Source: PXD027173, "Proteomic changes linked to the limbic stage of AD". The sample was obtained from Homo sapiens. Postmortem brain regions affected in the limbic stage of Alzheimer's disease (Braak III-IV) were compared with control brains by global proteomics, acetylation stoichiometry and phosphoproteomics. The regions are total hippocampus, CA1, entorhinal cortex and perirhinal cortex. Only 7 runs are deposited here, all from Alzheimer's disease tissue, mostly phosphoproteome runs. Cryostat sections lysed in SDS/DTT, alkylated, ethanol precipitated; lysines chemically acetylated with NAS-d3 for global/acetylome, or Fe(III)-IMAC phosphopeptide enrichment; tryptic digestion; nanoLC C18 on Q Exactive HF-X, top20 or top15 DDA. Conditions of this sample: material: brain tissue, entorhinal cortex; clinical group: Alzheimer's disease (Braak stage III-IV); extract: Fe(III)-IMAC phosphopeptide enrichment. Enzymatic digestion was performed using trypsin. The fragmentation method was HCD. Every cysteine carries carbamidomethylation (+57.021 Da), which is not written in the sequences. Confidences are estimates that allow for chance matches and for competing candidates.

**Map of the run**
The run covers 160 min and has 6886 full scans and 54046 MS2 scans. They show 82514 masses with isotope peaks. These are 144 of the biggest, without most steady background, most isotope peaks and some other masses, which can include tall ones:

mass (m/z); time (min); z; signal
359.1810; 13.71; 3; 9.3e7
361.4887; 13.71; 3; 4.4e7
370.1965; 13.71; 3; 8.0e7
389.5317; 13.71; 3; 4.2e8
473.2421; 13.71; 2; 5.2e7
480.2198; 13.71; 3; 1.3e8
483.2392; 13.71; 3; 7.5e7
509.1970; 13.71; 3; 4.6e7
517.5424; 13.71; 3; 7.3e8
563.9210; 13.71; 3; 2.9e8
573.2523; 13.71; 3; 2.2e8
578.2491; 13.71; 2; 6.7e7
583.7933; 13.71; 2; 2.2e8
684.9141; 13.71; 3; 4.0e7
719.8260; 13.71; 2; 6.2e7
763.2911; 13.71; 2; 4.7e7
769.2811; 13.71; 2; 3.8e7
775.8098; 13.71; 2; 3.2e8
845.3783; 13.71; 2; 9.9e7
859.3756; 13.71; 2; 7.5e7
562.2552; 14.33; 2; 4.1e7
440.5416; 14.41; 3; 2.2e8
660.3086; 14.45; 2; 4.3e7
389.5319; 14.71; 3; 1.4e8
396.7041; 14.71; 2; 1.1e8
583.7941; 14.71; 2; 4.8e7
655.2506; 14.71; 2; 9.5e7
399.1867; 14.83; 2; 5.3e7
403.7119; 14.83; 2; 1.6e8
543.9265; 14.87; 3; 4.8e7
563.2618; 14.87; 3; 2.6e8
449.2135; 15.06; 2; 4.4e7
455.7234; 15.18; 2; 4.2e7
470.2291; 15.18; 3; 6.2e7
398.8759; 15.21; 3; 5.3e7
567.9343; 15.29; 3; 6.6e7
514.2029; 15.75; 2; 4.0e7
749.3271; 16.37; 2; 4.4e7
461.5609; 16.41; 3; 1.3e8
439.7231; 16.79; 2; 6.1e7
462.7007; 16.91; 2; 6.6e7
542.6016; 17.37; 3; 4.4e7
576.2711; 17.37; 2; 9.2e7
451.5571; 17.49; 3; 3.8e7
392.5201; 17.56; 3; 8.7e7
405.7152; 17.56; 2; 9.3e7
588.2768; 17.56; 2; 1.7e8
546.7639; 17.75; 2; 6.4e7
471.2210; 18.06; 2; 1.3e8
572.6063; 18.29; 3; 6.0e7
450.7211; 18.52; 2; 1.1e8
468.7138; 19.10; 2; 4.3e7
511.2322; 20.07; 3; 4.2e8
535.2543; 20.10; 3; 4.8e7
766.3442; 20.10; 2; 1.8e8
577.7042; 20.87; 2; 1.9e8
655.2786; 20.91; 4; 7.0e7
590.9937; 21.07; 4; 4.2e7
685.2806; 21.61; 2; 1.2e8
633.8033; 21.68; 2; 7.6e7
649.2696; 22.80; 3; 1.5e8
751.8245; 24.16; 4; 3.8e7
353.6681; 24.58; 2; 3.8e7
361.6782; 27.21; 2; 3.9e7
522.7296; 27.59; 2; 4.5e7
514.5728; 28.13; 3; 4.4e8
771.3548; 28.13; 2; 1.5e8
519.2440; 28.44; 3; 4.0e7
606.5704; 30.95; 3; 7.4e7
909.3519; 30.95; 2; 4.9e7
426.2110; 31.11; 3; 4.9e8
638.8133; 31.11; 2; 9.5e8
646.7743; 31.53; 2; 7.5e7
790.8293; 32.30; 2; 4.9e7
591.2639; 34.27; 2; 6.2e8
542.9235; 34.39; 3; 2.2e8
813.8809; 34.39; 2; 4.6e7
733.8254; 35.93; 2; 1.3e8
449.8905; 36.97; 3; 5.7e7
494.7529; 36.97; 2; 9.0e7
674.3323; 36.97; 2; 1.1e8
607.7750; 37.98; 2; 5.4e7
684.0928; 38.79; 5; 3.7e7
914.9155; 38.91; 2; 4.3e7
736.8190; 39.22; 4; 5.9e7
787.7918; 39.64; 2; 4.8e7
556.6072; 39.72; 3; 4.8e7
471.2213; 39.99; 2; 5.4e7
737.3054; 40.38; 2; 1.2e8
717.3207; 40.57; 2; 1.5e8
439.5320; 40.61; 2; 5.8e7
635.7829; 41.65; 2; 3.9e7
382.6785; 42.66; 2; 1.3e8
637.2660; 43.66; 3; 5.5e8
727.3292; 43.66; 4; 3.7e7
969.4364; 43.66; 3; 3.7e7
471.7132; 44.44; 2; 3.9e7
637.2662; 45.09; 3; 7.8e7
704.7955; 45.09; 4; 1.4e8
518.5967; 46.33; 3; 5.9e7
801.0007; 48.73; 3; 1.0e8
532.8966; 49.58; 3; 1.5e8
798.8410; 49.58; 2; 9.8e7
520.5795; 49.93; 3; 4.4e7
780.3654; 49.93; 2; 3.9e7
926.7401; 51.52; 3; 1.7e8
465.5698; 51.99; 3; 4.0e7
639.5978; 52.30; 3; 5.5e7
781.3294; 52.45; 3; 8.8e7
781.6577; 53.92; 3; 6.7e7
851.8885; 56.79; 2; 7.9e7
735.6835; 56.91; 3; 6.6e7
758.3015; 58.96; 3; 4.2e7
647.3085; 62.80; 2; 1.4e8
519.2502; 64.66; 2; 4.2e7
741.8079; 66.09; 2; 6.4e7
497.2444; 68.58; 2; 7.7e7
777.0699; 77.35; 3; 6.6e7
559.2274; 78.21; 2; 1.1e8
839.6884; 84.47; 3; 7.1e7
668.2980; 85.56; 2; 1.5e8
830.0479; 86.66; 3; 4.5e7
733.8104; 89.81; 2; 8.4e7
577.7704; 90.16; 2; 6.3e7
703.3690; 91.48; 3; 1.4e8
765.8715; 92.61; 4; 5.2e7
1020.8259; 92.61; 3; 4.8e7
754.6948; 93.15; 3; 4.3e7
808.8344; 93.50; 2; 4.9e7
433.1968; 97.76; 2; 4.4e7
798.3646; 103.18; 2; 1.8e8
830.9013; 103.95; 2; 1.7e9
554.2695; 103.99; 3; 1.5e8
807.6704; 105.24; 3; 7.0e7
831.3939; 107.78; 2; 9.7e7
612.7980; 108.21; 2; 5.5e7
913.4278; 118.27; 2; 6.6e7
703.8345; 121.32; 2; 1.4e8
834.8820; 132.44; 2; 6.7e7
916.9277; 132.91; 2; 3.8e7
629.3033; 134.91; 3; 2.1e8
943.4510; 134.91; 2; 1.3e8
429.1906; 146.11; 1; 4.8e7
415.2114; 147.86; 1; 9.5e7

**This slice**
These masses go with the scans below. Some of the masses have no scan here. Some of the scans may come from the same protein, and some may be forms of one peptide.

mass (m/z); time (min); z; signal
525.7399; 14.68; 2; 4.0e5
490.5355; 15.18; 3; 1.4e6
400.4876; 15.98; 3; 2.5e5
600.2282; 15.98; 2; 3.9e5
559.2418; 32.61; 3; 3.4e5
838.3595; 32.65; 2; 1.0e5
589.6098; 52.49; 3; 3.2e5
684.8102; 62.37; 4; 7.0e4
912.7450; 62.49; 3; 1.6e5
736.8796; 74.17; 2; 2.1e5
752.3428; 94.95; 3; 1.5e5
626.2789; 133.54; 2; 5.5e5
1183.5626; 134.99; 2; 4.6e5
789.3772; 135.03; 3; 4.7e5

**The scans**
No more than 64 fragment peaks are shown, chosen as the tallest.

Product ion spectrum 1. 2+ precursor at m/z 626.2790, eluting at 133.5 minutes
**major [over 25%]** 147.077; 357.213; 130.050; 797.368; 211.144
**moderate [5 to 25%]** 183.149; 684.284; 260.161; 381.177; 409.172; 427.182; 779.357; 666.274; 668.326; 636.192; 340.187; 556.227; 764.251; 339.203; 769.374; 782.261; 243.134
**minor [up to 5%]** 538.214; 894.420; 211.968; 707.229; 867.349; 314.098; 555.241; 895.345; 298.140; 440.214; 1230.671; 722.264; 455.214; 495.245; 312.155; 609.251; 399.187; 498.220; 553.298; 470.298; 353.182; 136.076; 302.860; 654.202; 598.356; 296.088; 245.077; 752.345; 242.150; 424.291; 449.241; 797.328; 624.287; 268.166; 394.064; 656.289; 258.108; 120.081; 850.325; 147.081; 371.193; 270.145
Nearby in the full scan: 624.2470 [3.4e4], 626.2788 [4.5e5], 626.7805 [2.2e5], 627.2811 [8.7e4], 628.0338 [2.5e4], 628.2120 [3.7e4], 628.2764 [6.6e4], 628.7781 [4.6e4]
Annotation: 130.050 is y1-NH3 | 147.077 is y1 | 183.149 is internal LP-CO | 211.144 is internal LP | 242.150 is y2-H2O | 243.134 is y2-NH3 | 245.077 is b2 | 258.108 is internal EAG | 260.161 is y2 | 268.166 is internal GLP | 314.098 is b3-H3PO4 | 339.203 is y3-H2O | 340.187 is y3-NH3 | 357.213 is y3 | 371.193 is internal LEAG | 394.064 is b3-H2O | 427.182 is b4-H3PO4 | 470.298 is y4 | 556.227 is b5-H3PO4 | 598.356 is y6 | 636.192 is b5-H2O | 654.202 is b5 | 684.284 is b7-H3PO4 | 707.229 is b6-H2O | 764.251 is b7-H2O | 782.261 is b7 | 797.368 is b8-H3PO4 | 867.349 is a8 | 894.420 is b9-H3PO4 | 895.345 is b8
Best hit: EDS[Phospho]LEAGLPLQ (very strong)
From: Chromogranin-A (CHGA, P10645)

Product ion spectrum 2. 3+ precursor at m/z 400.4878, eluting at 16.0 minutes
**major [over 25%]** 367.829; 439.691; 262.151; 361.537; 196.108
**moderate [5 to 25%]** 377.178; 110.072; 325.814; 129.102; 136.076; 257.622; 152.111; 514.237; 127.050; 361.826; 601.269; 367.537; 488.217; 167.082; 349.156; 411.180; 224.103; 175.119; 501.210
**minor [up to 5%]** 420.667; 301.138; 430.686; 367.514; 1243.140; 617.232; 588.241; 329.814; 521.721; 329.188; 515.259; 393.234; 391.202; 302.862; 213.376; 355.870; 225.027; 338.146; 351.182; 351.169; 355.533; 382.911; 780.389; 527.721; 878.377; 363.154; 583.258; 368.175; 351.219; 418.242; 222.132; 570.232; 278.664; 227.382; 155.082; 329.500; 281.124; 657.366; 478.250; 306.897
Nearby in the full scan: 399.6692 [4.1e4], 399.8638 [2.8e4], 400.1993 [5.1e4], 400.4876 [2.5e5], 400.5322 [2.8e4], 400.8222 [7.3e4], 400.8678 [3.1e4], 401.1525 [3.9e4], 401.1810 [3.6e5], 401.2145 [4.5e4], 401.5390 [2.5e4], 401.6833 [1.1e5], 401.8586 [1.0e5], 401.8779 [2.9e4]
Annotation: 110.072 is imm(H) | 127.050 is b2-H3PO4 | 136.076 is imm(Y) | 155.082 is internal PG | 175.119 is y1 | 224.103 is b3-H3PO4 | 225.027 is b2 | 257.622 is y4(2+) | 262.151 is y2 | 281.124 is b4-H3PO4 | 301.138 is y5(2+) | 325.814 is y9(3+) | 338.146 is b5-H3PO4 | 363.154 is b8-H3PO4(2+) | 367.829 is p-H3PO4(3+) | 377.178 is y3 | 411.180 is y7(2+) | 420.667 is b9-H3PO4(2+) | 430.686 is y8-H2O(2+) | 439.691 is y8(2+) | 488.217 is y9(2+) | 501.210 is b6-H3PO4 | 514.237 is y4 | 583.258 is y5-H2O | 588.241 is b7-H3PO4 | 601.269 is y5 | 878.377 is y8
Best hit: GS[Phospho]PGGYSHDSR (very strong)
From: Voltage-dependent L-type calcium channel subunit beta-4 (CACNB4, O00305)

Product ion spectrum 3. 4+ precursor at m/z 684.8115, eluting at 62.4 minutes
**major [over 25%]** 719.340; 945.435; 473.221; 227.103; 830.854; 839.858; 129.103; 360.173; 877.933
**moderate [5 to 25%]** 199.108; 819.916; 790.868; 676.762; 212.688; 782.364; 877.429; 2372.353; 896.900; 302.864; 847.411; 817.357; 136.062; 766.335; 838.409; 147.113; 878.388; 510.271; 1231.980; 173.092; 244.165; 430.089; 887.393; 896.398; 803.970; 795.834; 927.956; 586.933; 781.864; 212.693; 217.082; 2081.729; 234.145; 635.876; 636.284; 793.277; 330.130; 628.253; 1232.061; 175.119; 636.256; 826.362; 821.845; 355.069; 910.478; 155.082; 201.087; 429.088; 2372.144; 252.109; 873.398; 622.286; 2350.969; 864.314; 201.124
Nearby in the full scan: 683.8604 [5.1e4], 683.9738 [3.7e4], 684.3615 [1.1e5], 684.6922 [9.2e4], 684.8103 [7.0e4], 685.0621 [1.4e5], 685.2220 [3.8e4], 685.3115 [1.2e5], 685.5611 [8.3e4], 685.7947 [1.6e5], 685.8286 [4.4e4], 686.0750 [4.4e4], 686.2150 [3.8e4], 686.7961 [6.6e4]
Annotation: 129.103 is y1-H2O | 147.113 is y1 | 173.092 is a2 | 199.108 is internal PE-CO | 201.087 is b2 | 217.082 is internal TD | 227.103 is internal PE | 234.145 is y2 | 330.130 is b3 | 360.173 is y6(2+) | 473.221 is y8(2+) | 622.286 is y5 | 719.340 is y6 | 790.868 is b16-H3PO4(2+) | 793.277 is b7-H2O | 819.916 is y15(2+) | 830.854 is b16-H2O(2+) | 839.858 is b16(2+) | 847.411 is b17-H3PO4(2+) | 864.314 is b8-H2O | 877.429 is y16(2+) | 877.933 is y16(2+) iso1 | 887.393 is b17-H2O(2+) | 896.398 is b17(2+) | 896.900 is b17(2+) iso1 | 927.956 is y17(2+) | 945.435 is y8
Best hit: EAEKS[Phospho]GEATDGARPQALPEPMQESK (strong)
From: Chromogranin-A (CHGA, P10645)

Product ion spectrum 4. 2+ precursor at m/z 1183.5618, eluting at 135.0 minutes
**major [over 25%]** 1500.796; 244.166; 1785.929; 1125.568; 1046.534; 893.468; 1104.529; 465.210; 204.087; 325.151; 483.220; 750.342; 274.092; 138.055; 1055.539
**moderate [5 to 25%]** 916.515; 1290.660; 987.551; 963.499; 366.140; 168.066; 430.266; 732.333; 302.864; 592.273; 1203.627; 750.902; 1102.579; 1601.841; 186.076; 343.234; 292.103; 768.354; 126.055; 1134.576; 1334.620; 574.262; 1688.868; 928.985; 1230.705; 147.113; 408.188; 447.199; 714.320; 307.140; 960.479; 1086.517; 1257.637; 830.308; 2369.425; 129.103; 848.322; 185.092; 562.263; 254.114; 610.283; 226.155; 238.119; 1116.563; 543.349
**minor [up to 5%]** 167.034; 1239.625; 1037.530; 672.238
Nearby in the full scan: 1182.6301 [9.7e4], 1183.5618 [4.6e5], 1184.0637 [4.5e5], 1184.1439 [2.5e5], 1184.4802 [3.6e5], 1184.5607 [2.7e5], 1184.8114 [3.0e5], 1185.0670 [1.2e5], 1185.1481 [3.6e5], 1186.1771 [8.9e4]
Annotation: 129.103 is y1-H2O | 147.113 is y1 | 185.092 is internal PS | 226.155 is y2-H2O | 238.119 is b3-H2O | 244.166 is y2 | 325.151 is b4-H2O | 343.234 is y3 | 430.266 is y4 | 483.220 is b6-H3PO4 | 543.349 is y5 | 750.902 is y14(2+) | 768.354 is b9-H3PO4 | 848.322 is b9-H2O | 893.468 is y17(2+) | 916.515 is y8 | 928.985 is y18(2+) | 963.499 is y19-H3PO4(2+) | 987.551 is y9 | 1055.539 is y21-H3PO4(2+) | 1102.579 is y10 | 1104.529 is y21(2+) | 1134.576 is p-H3PO4(2+) | 1203.627 is y11 | 1290.660 is y12 | 1500.796 is y14 | 1601.841 is y15 | 1688.868 is y16 | 1785.929 is y17
Best hit: SAPSS[Phospho]APSTPLSTDAPEFLSVPK (moderate); or SAPS[Phospho]SAPSTPLSTDAPEFLSVPK (very weak)
From: Cytoplasmic phosphatidylinositol transfer protein 1 (PITPNC1, Q9UKF7)

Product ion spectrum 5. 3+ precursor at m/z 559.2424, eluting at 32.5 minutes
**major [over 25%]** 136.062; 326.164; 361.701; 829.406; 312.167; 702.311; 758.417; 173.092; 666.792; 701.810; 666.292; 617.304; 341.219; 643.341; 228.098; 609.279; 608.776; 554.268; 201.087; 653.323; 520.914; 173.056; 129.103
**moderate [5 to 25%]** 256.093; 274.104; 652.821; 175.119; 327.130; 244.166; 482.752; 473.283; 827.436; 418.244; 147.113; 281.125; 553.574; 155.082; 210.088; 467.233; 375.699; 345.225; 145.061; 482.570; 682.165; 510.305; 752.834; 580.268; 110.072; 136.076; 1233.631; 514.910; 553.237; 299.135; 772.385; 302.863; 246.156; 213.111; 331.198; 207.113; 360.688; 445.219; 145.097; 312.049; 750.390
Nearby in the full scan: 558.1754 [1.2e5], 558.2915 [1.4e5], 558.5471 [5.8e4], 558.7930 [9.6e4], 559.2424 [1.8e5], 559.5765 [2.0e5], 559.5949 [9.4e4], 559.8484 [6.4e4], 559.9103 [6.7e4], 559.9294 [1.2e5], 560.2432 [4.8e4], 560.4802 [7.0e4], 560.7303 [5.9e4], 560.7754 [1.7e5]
Annotation: 110.072 is imm(H) | 145.061 is a2 | 173.056 is b2 | 175.119 is y1 | 246.156 is y2 | 256.093 is b3-H2O | 274.104 is b3 | 327.130 is b4-H2O | 345.225 is y3 | 473.283 is y4 | 482.752 is y9-H3PO4(2+) | 553.237 is p-H2O(3+) | 553.574 is p-H2O(3+) iso1 | 580.268 is y10(2+) | 608.776 is y11(2+) | 609.279 is y11(2+) iso1 | 617.304 is y12-H3PO4(2+) | 652.821 is y13-H3PO4(2+) | 653.323 is y13-H3PO4(2+) iso1 | 666.292 is y12(2+) | 666.792 is b14-H3PO4(2+) | 701.810 is y13(2+) | 702.311 is b15-H3PO4(2+) | 758.417 is y7 | 827.436 is y8-H3PO4
Best hit: N[Deamidated]GTADGPHS[Phospho]PTSQVAR (strong)
From: Voltage-dependent L-type calcium channel subunit beta-4 (CACNB4, O00305)

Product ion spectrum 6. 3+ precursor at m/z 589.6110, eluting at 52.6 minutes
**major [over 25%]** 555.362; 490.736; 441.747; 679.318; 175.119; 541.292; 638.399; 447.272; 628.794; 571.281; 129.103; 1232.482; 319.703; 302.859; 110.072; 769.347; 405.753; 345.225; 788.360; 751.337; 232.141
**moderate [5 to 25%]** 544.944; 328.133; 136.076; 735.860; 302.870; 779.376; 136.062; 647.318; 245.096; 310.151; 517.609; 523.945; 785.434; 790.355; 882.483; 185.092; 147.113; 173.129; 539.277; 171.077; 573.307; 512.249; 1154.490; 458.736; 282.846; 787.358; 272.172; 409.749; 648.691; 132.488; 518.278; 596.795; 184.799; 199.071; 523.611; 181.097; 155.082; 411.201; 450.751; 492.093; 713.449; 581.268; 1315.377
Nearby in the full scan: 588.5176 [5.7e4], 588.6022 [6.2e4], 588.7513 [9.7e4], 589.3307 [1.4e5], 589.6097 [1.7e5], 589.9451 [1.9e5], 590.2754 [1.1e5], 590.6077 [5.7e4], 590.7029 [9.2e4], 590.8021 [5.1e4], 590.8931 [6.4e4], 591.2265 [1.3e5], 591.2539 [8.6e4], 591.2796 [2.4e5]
Annotation: 110.072 is imm(H) | 155.082 is b2-H2O | 175.119 is y1 | 232.141 is y2 | 310.151 is b3 | 319.703 is y6-H3PO4(2+) | 345.225 is y3 | 411.201 is b4 | 441.747 is y8-H3PO4(2+) | 458.736 is y8-CH4SO(2+) | 490.736 is y8(2+) | 512.249 is b5 | 555.362 is y5 | 581.268 is b6-H2O | 638.399 is y6-H3PO4 | 769.347 is b8-H2O | 785.434 is y7-H3PO4 | 787.358 is b8 | 882.483 is y8-H3PO4
Best hit: ATHTTSSTPM[Oxidation]T[Phospho]PLLGR (very strong)
From: Voltage-dependent L-type calcium channel subunit beta-4 (CACNB4, O00305)

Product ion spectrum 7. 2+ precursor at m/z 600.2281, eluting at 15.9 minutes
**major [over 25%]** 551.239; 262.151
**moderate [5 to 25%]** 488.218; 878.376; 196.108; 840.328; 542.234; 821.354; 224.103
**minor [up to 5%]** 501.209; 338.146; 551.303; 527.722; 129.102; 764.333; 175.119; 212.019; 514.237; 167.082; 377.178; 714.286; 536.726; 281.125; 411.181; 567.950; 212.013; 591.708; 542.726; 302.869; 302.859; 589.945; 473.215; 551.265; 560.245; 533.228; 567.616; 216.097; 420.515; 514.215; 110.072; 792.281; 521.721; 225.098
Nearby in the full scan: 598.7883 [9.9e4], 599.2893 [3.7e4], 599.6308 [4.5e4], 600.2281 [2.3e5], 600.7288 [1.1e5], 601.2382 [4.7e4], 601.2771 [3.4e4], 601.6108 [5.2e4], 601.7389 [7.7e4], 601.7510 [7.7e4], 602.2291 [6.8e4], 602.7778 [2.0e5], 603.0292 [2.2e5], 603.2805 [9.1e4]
Same neutral mass as scan 2, in a different charge state and at about the same time. Recurring here: that scan's y1, y2, y3, y4, y7(2+), y8 and y9(2+).
Annotation: 110.072 is imm(H) | 175.119 is y1 | 224.103 is b3-H3PO4 | 225.098 is internal SH | 262.151 is y2 | 281.125 is b4-H3PO4 | 338.146 is b5-H3PO4 | 377.178 is y3 | 411.181 is y7(2+) | 488.218 is y9(2+) | 501.209 is b6-H3PO4 | 514.237 is y4 | 551.239 is p-H3PO4(2+) | 764.333 is y6 | 821.354 is y7 | 840.328 is b9-H3PO4 | 878.376 is y8
Best hit: GS[Phospho]PGGYSHDSR (very strong)
From: Voltage-dependent L-type calcium channel subunit beta-4 (CACNB4, O00305)

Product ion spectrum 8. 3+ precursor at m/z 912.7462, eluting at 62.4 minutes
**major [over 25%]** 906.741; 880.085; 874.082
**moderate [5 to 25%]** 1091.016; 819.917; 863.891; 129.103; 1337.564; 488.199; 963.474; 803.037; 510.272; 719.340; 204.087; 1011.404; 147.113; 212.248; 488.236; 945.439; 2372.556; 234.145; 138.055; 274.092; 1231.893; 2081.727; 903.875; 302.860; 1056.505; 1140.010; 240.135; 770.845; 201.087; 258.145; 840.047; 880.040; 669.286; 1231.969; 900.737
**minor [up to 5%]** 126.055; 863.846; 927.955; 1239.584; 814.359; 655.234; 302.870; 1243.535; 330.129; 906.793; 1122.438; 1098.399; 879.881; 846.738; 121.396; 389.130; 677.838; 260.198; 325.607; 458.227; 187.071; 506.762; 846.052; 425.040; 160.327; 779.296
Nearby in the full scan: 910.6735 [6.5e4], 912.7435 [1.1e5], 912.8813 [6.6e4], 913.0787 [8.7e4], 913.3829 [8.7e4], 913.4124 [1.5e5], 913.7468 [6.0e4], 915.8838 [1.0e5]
The same neutral mass as scan 3, at another charge and at about the same time. Shared peaks include scan 3's b2, b3, y1, y2, y6, y8, y15(2+) and y17(2+).
Annotation: 129.103 is y1-H2O | 147.113 is y1 | 187.071 is internal GE | 201.087 is b2 | 234.145 is y2 | 240.135 is internal EK-H2O | 258.145 is internal EK | 330.129 is b3 | 458.227 is b4 | 677.838 is y12(2+) | 719.340 is y6 | 803.037 is y22(3+) | 819.917 is y15(2+) | 846.052 is y23(3+) | 880.085 is p-H3PO4(3+) | 906.741 is p-H2O(3+) | 927.955 is y17(2+) | 945.439 is y8 | 963.474 is y18(2+) | 1056.505 is y20(2+) | 1091.016 is y21-H3PO4(2+) | 1098.399 is b10 | 1140.010 is y21(2+) | 1243.535 is b23-NH3(2+)
Best hit: EAEKS[Phospho]GEATDGARPQALPEPMQESK (very strong)
From: Chromogranin-A (CHGA, P10645)

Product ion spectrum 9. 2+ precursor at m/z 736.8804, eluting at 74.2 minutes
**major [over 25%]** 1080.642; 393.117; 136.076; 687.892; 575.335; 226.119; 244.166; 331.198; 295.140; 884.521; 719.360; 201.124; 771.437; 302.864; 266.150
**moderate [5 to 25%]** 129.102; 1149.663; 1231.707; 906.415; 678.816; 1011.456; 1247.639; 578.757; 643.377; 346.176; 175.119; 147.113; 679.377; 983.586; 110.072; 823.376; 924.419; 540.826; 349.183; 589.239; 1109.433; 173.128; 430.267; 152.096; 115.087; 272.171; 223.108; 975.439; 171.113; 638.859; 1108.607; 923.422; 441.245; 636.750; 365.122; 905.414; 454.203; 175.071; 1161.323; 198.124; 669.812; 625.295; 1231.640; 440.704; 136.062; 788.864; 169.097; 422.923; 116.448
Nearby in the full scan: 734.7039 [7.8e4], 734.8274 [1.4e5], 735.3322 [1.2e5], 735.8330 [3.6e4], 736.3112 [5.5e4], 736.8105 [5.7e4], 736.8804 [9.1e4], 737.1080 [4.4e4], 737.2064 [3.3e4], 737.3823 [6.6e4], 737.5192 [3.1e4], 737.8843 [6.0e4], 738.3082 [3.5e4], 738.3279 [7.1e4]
Annotation: 129.102 is y1-H2O | 147.113 is y1 | 171.113 is internal AV | 198.124 is a2 | 226.119 is b2 | 244.166 is y2 | 295.140 is b3-H3PO4 | 331.198 is y3 | 365.122 is a3 | 393.117 is b3 | 430.267 is y4 | 540.826 is y11(2+) | 575.335 is y12-H3PO4(2+) | 589.239 is b5 | 643.377 is y7 | 687.892 is p-H3PO4(2+) | 771.437 is y8 | 884.521 is y9 | 983.586 is y10 | 1080.642 is y11 | 1149.663 is y12-H3PO4 | 1247.639 is y12
Best hit: PQS[Phospho]PVIQAAAVSPK (very strong)
From: Brefeldin A-inhibited guanine nucleotide-exchange protein 2 (ARFGEF2, Q9Y6D5)

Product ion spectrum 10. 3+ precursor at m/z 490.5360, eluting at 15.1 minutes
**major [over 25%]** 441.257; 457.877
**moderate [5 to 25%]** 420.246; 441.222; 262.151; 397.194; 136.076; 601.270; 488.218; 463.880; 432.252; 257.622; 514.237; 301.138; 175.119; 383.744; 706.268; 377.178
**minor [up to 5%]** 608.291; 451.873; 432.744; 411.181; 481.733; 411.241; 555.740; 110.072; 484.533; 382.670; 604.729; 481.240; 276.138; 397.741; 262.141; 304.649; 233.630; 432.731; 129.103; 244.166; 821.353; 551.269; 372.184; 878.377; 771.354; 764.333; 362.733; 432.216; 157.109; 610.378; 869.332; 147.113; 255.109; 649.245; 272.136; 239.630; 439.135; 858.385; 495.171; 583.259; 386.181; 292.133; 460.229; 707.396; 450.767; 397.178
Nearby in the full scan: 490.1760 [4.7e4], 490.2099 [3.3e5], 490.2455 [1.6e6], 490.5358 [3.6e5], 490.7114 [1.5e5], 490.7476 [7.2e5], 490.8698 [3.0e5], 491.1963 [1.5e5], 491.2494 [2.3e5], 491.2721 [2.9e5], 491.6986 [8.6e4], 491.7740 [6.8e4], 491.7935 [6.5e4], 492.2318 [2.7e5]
Compared with scan 7, the neutral mass is about 270.14 Da heavier. The peaks in common include scan 7's y2, y3, y4, y6, y7, y7(2+), y8 and y9(2+).
Annotation: 110.072 is imm(H) | 136.076 is imm(Y) | 157.109 is y1-H2O | 175.119 is y1 | 257.622 is y4(2+) | 262.151 is y2 | 276.138 is b6-H3PO4(2+) | 292.133 is y5-H2O(2+) | 301.138 is y5(2+) | 304.649 is b7-H3PO4(2+) | 377.178 is y3 | 382.670 is y6(2+) | 386.181 is b8-H3PO4(2+) | 397.194 is b4-H3PO4 | 411.181 is y7(2+) | 457.877 is p-H3PO4(3+) | 484.533 is p-H2O(3+) | 488.218 is y9(2+) | 495.171 is b4 | 514.237 is y4 | 551.269 is b6-H3PO4 | 555.740 is b11-H3PO4(2+) | 583.259 is y5-H2O | 601.270 is y5 | 604.729 is b11(2+) | 608.291 is b7-H3PO4 | 649.245 is b6 | 706.268 is b7 | 764.333 is y6 | 771.354 is b8-H3PO4 | 821.353 is y7 | 858.385 is b9-H3PO4 | 869.332 is b8 | 878.377 is y8
Best hit: NRGS[Phospho]PGGYSHDSR (very strong)
From: Voltage-dependent L-type calcium channel subunit beta-4 (CACNB4, O00305)

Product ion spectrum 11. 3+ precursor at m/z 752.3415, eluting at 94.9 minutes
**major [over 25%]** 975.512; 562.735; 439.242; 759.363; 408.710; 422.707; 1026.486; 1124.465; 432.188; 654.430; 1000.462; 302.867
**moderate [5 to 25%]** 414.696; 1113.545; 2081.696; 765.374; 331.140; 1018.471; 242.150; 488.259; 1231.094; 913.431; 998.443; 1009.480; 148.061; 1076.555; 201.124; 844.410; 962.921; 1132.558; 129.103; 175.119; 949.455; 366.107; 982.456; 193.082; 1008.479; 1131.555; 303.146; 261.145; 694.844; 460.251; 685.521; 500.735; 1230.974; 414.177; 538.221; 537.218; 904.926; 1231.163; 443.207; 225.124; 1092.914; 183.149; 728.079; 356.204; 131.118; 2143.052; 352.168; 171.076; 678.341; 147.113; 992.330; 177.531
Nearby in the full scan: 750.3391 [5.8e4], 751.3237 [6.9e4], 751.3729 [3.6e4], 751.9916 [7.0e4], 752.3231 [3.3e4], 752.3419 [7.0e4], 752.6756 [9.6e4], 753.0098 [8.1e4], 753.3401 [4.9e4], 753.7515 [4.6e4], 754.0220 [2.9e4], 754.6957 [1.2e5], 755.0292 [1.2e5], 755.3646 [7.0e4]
Annotation: 175.119 is y1 | 201.124 is internal IS | 356.204 is b3 | 366.107 is internal PTS[Phospho] | 414.696 is y8-H3PO4(2+) | 422.707 is b7(2+) | 439.242 is b4-H3PO4 | 460.251 is y4 | 500.735 is b9-H2O(2+) | 537.218 is b4 | 562.735 is y10(2+) | 759.363 is y7 | 844.410 is b7 | 913.431 is b8-H2O | 1000.462 is b9-H2O | 1018.471 is b9 | 1026.486 is y10-H3PO4 | 1113.545 is b10-H2O | 1124.465 is y10 | 1131.555 is b10 | 1132.558 is b10 iso1
Best hit: RAQT[Phospho]PPISSLPTS[Phospho]PSDEVGR (very strong)
From: Probable E3 ubiquitin-protein ligase HERC1 (HERC1, Q15751)

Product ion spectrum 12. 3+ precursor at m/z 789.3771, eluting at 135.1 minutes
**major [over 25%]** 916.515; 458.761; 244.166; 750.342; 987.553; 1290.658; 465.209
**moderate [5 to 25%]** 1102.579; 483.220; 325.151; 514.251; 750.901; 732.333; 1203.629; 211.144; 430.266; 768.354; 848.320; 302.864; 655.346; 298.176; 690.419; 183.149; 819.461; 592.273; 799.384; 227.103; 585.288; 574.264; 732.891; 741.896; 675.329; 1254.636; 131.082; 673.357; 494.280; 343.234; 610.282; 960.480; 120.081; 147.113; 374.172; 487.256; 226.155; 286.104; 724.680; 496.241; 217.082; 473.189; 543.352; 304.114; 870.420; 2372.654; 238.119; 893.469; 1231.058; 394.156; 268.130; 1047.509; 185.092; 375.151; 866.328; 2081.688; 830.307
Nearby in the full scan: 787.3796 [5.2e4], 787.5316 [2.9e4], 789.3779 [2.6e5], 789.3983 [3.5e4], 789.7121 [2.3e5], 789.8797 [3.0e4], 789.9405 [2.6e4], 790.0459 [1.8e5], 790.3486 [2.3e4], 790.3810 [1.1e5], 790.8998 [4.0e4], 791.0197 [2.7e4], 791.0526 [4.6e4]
Annotation: 120.081 is imm(F) | 147.113 is y1 | 183.149 is internal PL-CO | 185.092 is internal PS | 211.144 is internal PL | 217.082 is internal TD | 226.155 is y2-H2O | 227.103 is internal PE | 238.119 is b3-H3PO4 | 244.166 is y2 | 286.104 is internal STD-H2O | 298.176 is internal PLS | 304.114 is internal STD | 325.151 is b4-H3PO4 | 343.234 is y3 | 374.172 is internal PEF | 375.151 is internal STDA | 430.266 is y4 | 458.761 is y8(2+) | 483.220 is b6-H3PO4 | 487.256 is internal PEFL | 494.280 is y9(2+) | 514.251 is internal PLSTD | 543.352 is y5 | 585.288 is internal PLSTDA | 673.357 is internal PEFLSV | 690.419 is y6 | 741.896 is y14-H2O(2+) | 750.901 is y14(2+) | 768.354 is b9-H3PO4 | 819.461 is y7 | 848.320 is b9-H2O | 866.328 is b9 | 893.469 is y17(2+) | 916.515 is y8 | 987.553 is y9 | 1102.579 is y10 | 1203.629 is y11 | 1290.658 is y12
Best hit: S[Phospho]APSSAPSTPLSTDAPEFLSVPK (weak); or SAPS[Phospho]SAPSTPLSTDAPEFLSVPK (very weak); or SAPSS[Phospho]APSTPLSTDAPEFLSVPK (very weak)
From: Cytoplasmic phosphatidylinositol transfer protein 1 (PITPNC1, Q9UKF7)

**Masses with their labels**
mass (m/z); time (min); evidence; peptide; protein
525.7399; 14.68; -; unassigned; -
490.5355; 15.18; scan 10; NRGS[Phospho]PGGYSHDSR; CACNB4
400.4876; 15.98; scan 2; GS[Phospho]PGGYSHDSR; CACNB4
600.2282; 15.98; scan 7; GS[Phospho]PGGYSHDSR; CACNB4
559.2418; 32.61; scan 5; N[Deamidated]GTADGPHS[Phospho]PTSQVAR; CACNB4
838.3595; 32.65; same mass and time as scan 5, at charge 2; N[Deamidated]GTADGPHS[Phospho]PTSQVAR; CACNB4
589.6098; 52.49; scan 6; ATHTTSSTPM[Oxidation]T[Phospho]PLLGR; CACNB4
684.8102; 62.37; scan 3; EAEKS[Phospho]GEATDGARPQALPEPMQESK; CHGA
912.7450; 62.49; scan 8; EAEKS[Phospho]GEATDGARPQALPEPMQESK; CHGA
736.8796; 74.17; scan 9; PQS[Phospho]PVIQAAAVSPK; ARFGEF2
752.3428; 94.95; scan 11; RAQT[Phospho]PPISSLPTS[Phospho]PSDEVGR; HERC1
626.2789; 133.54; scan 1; EDS[Phospho]LEAGLPLQ; CHGA
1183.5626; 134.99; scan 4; SAPSS[Phospho]APSTPLSTDAPEFLSVPK (site uncertain); PITPNC1
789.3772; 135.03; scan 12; S[Phospho]APSSAPSTPLSTDAPEFLSVPK (site uncertain); PITPNC1

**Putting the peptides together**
- Scans 1, 3 and 8: 2 peptides of Chromogranin-A (CHGA, P10645). These scans cover residues 138-162 and 400-410 of its 457 residues.
- Scans 2, 5, 6, 7 and 10: 4 peptides of Voltage-dependent L-type calcium channel subunit beta-4 (CACNB4, O00305). These scans cover residues 9-24, 401-416 and 505-517 of its 520 residues.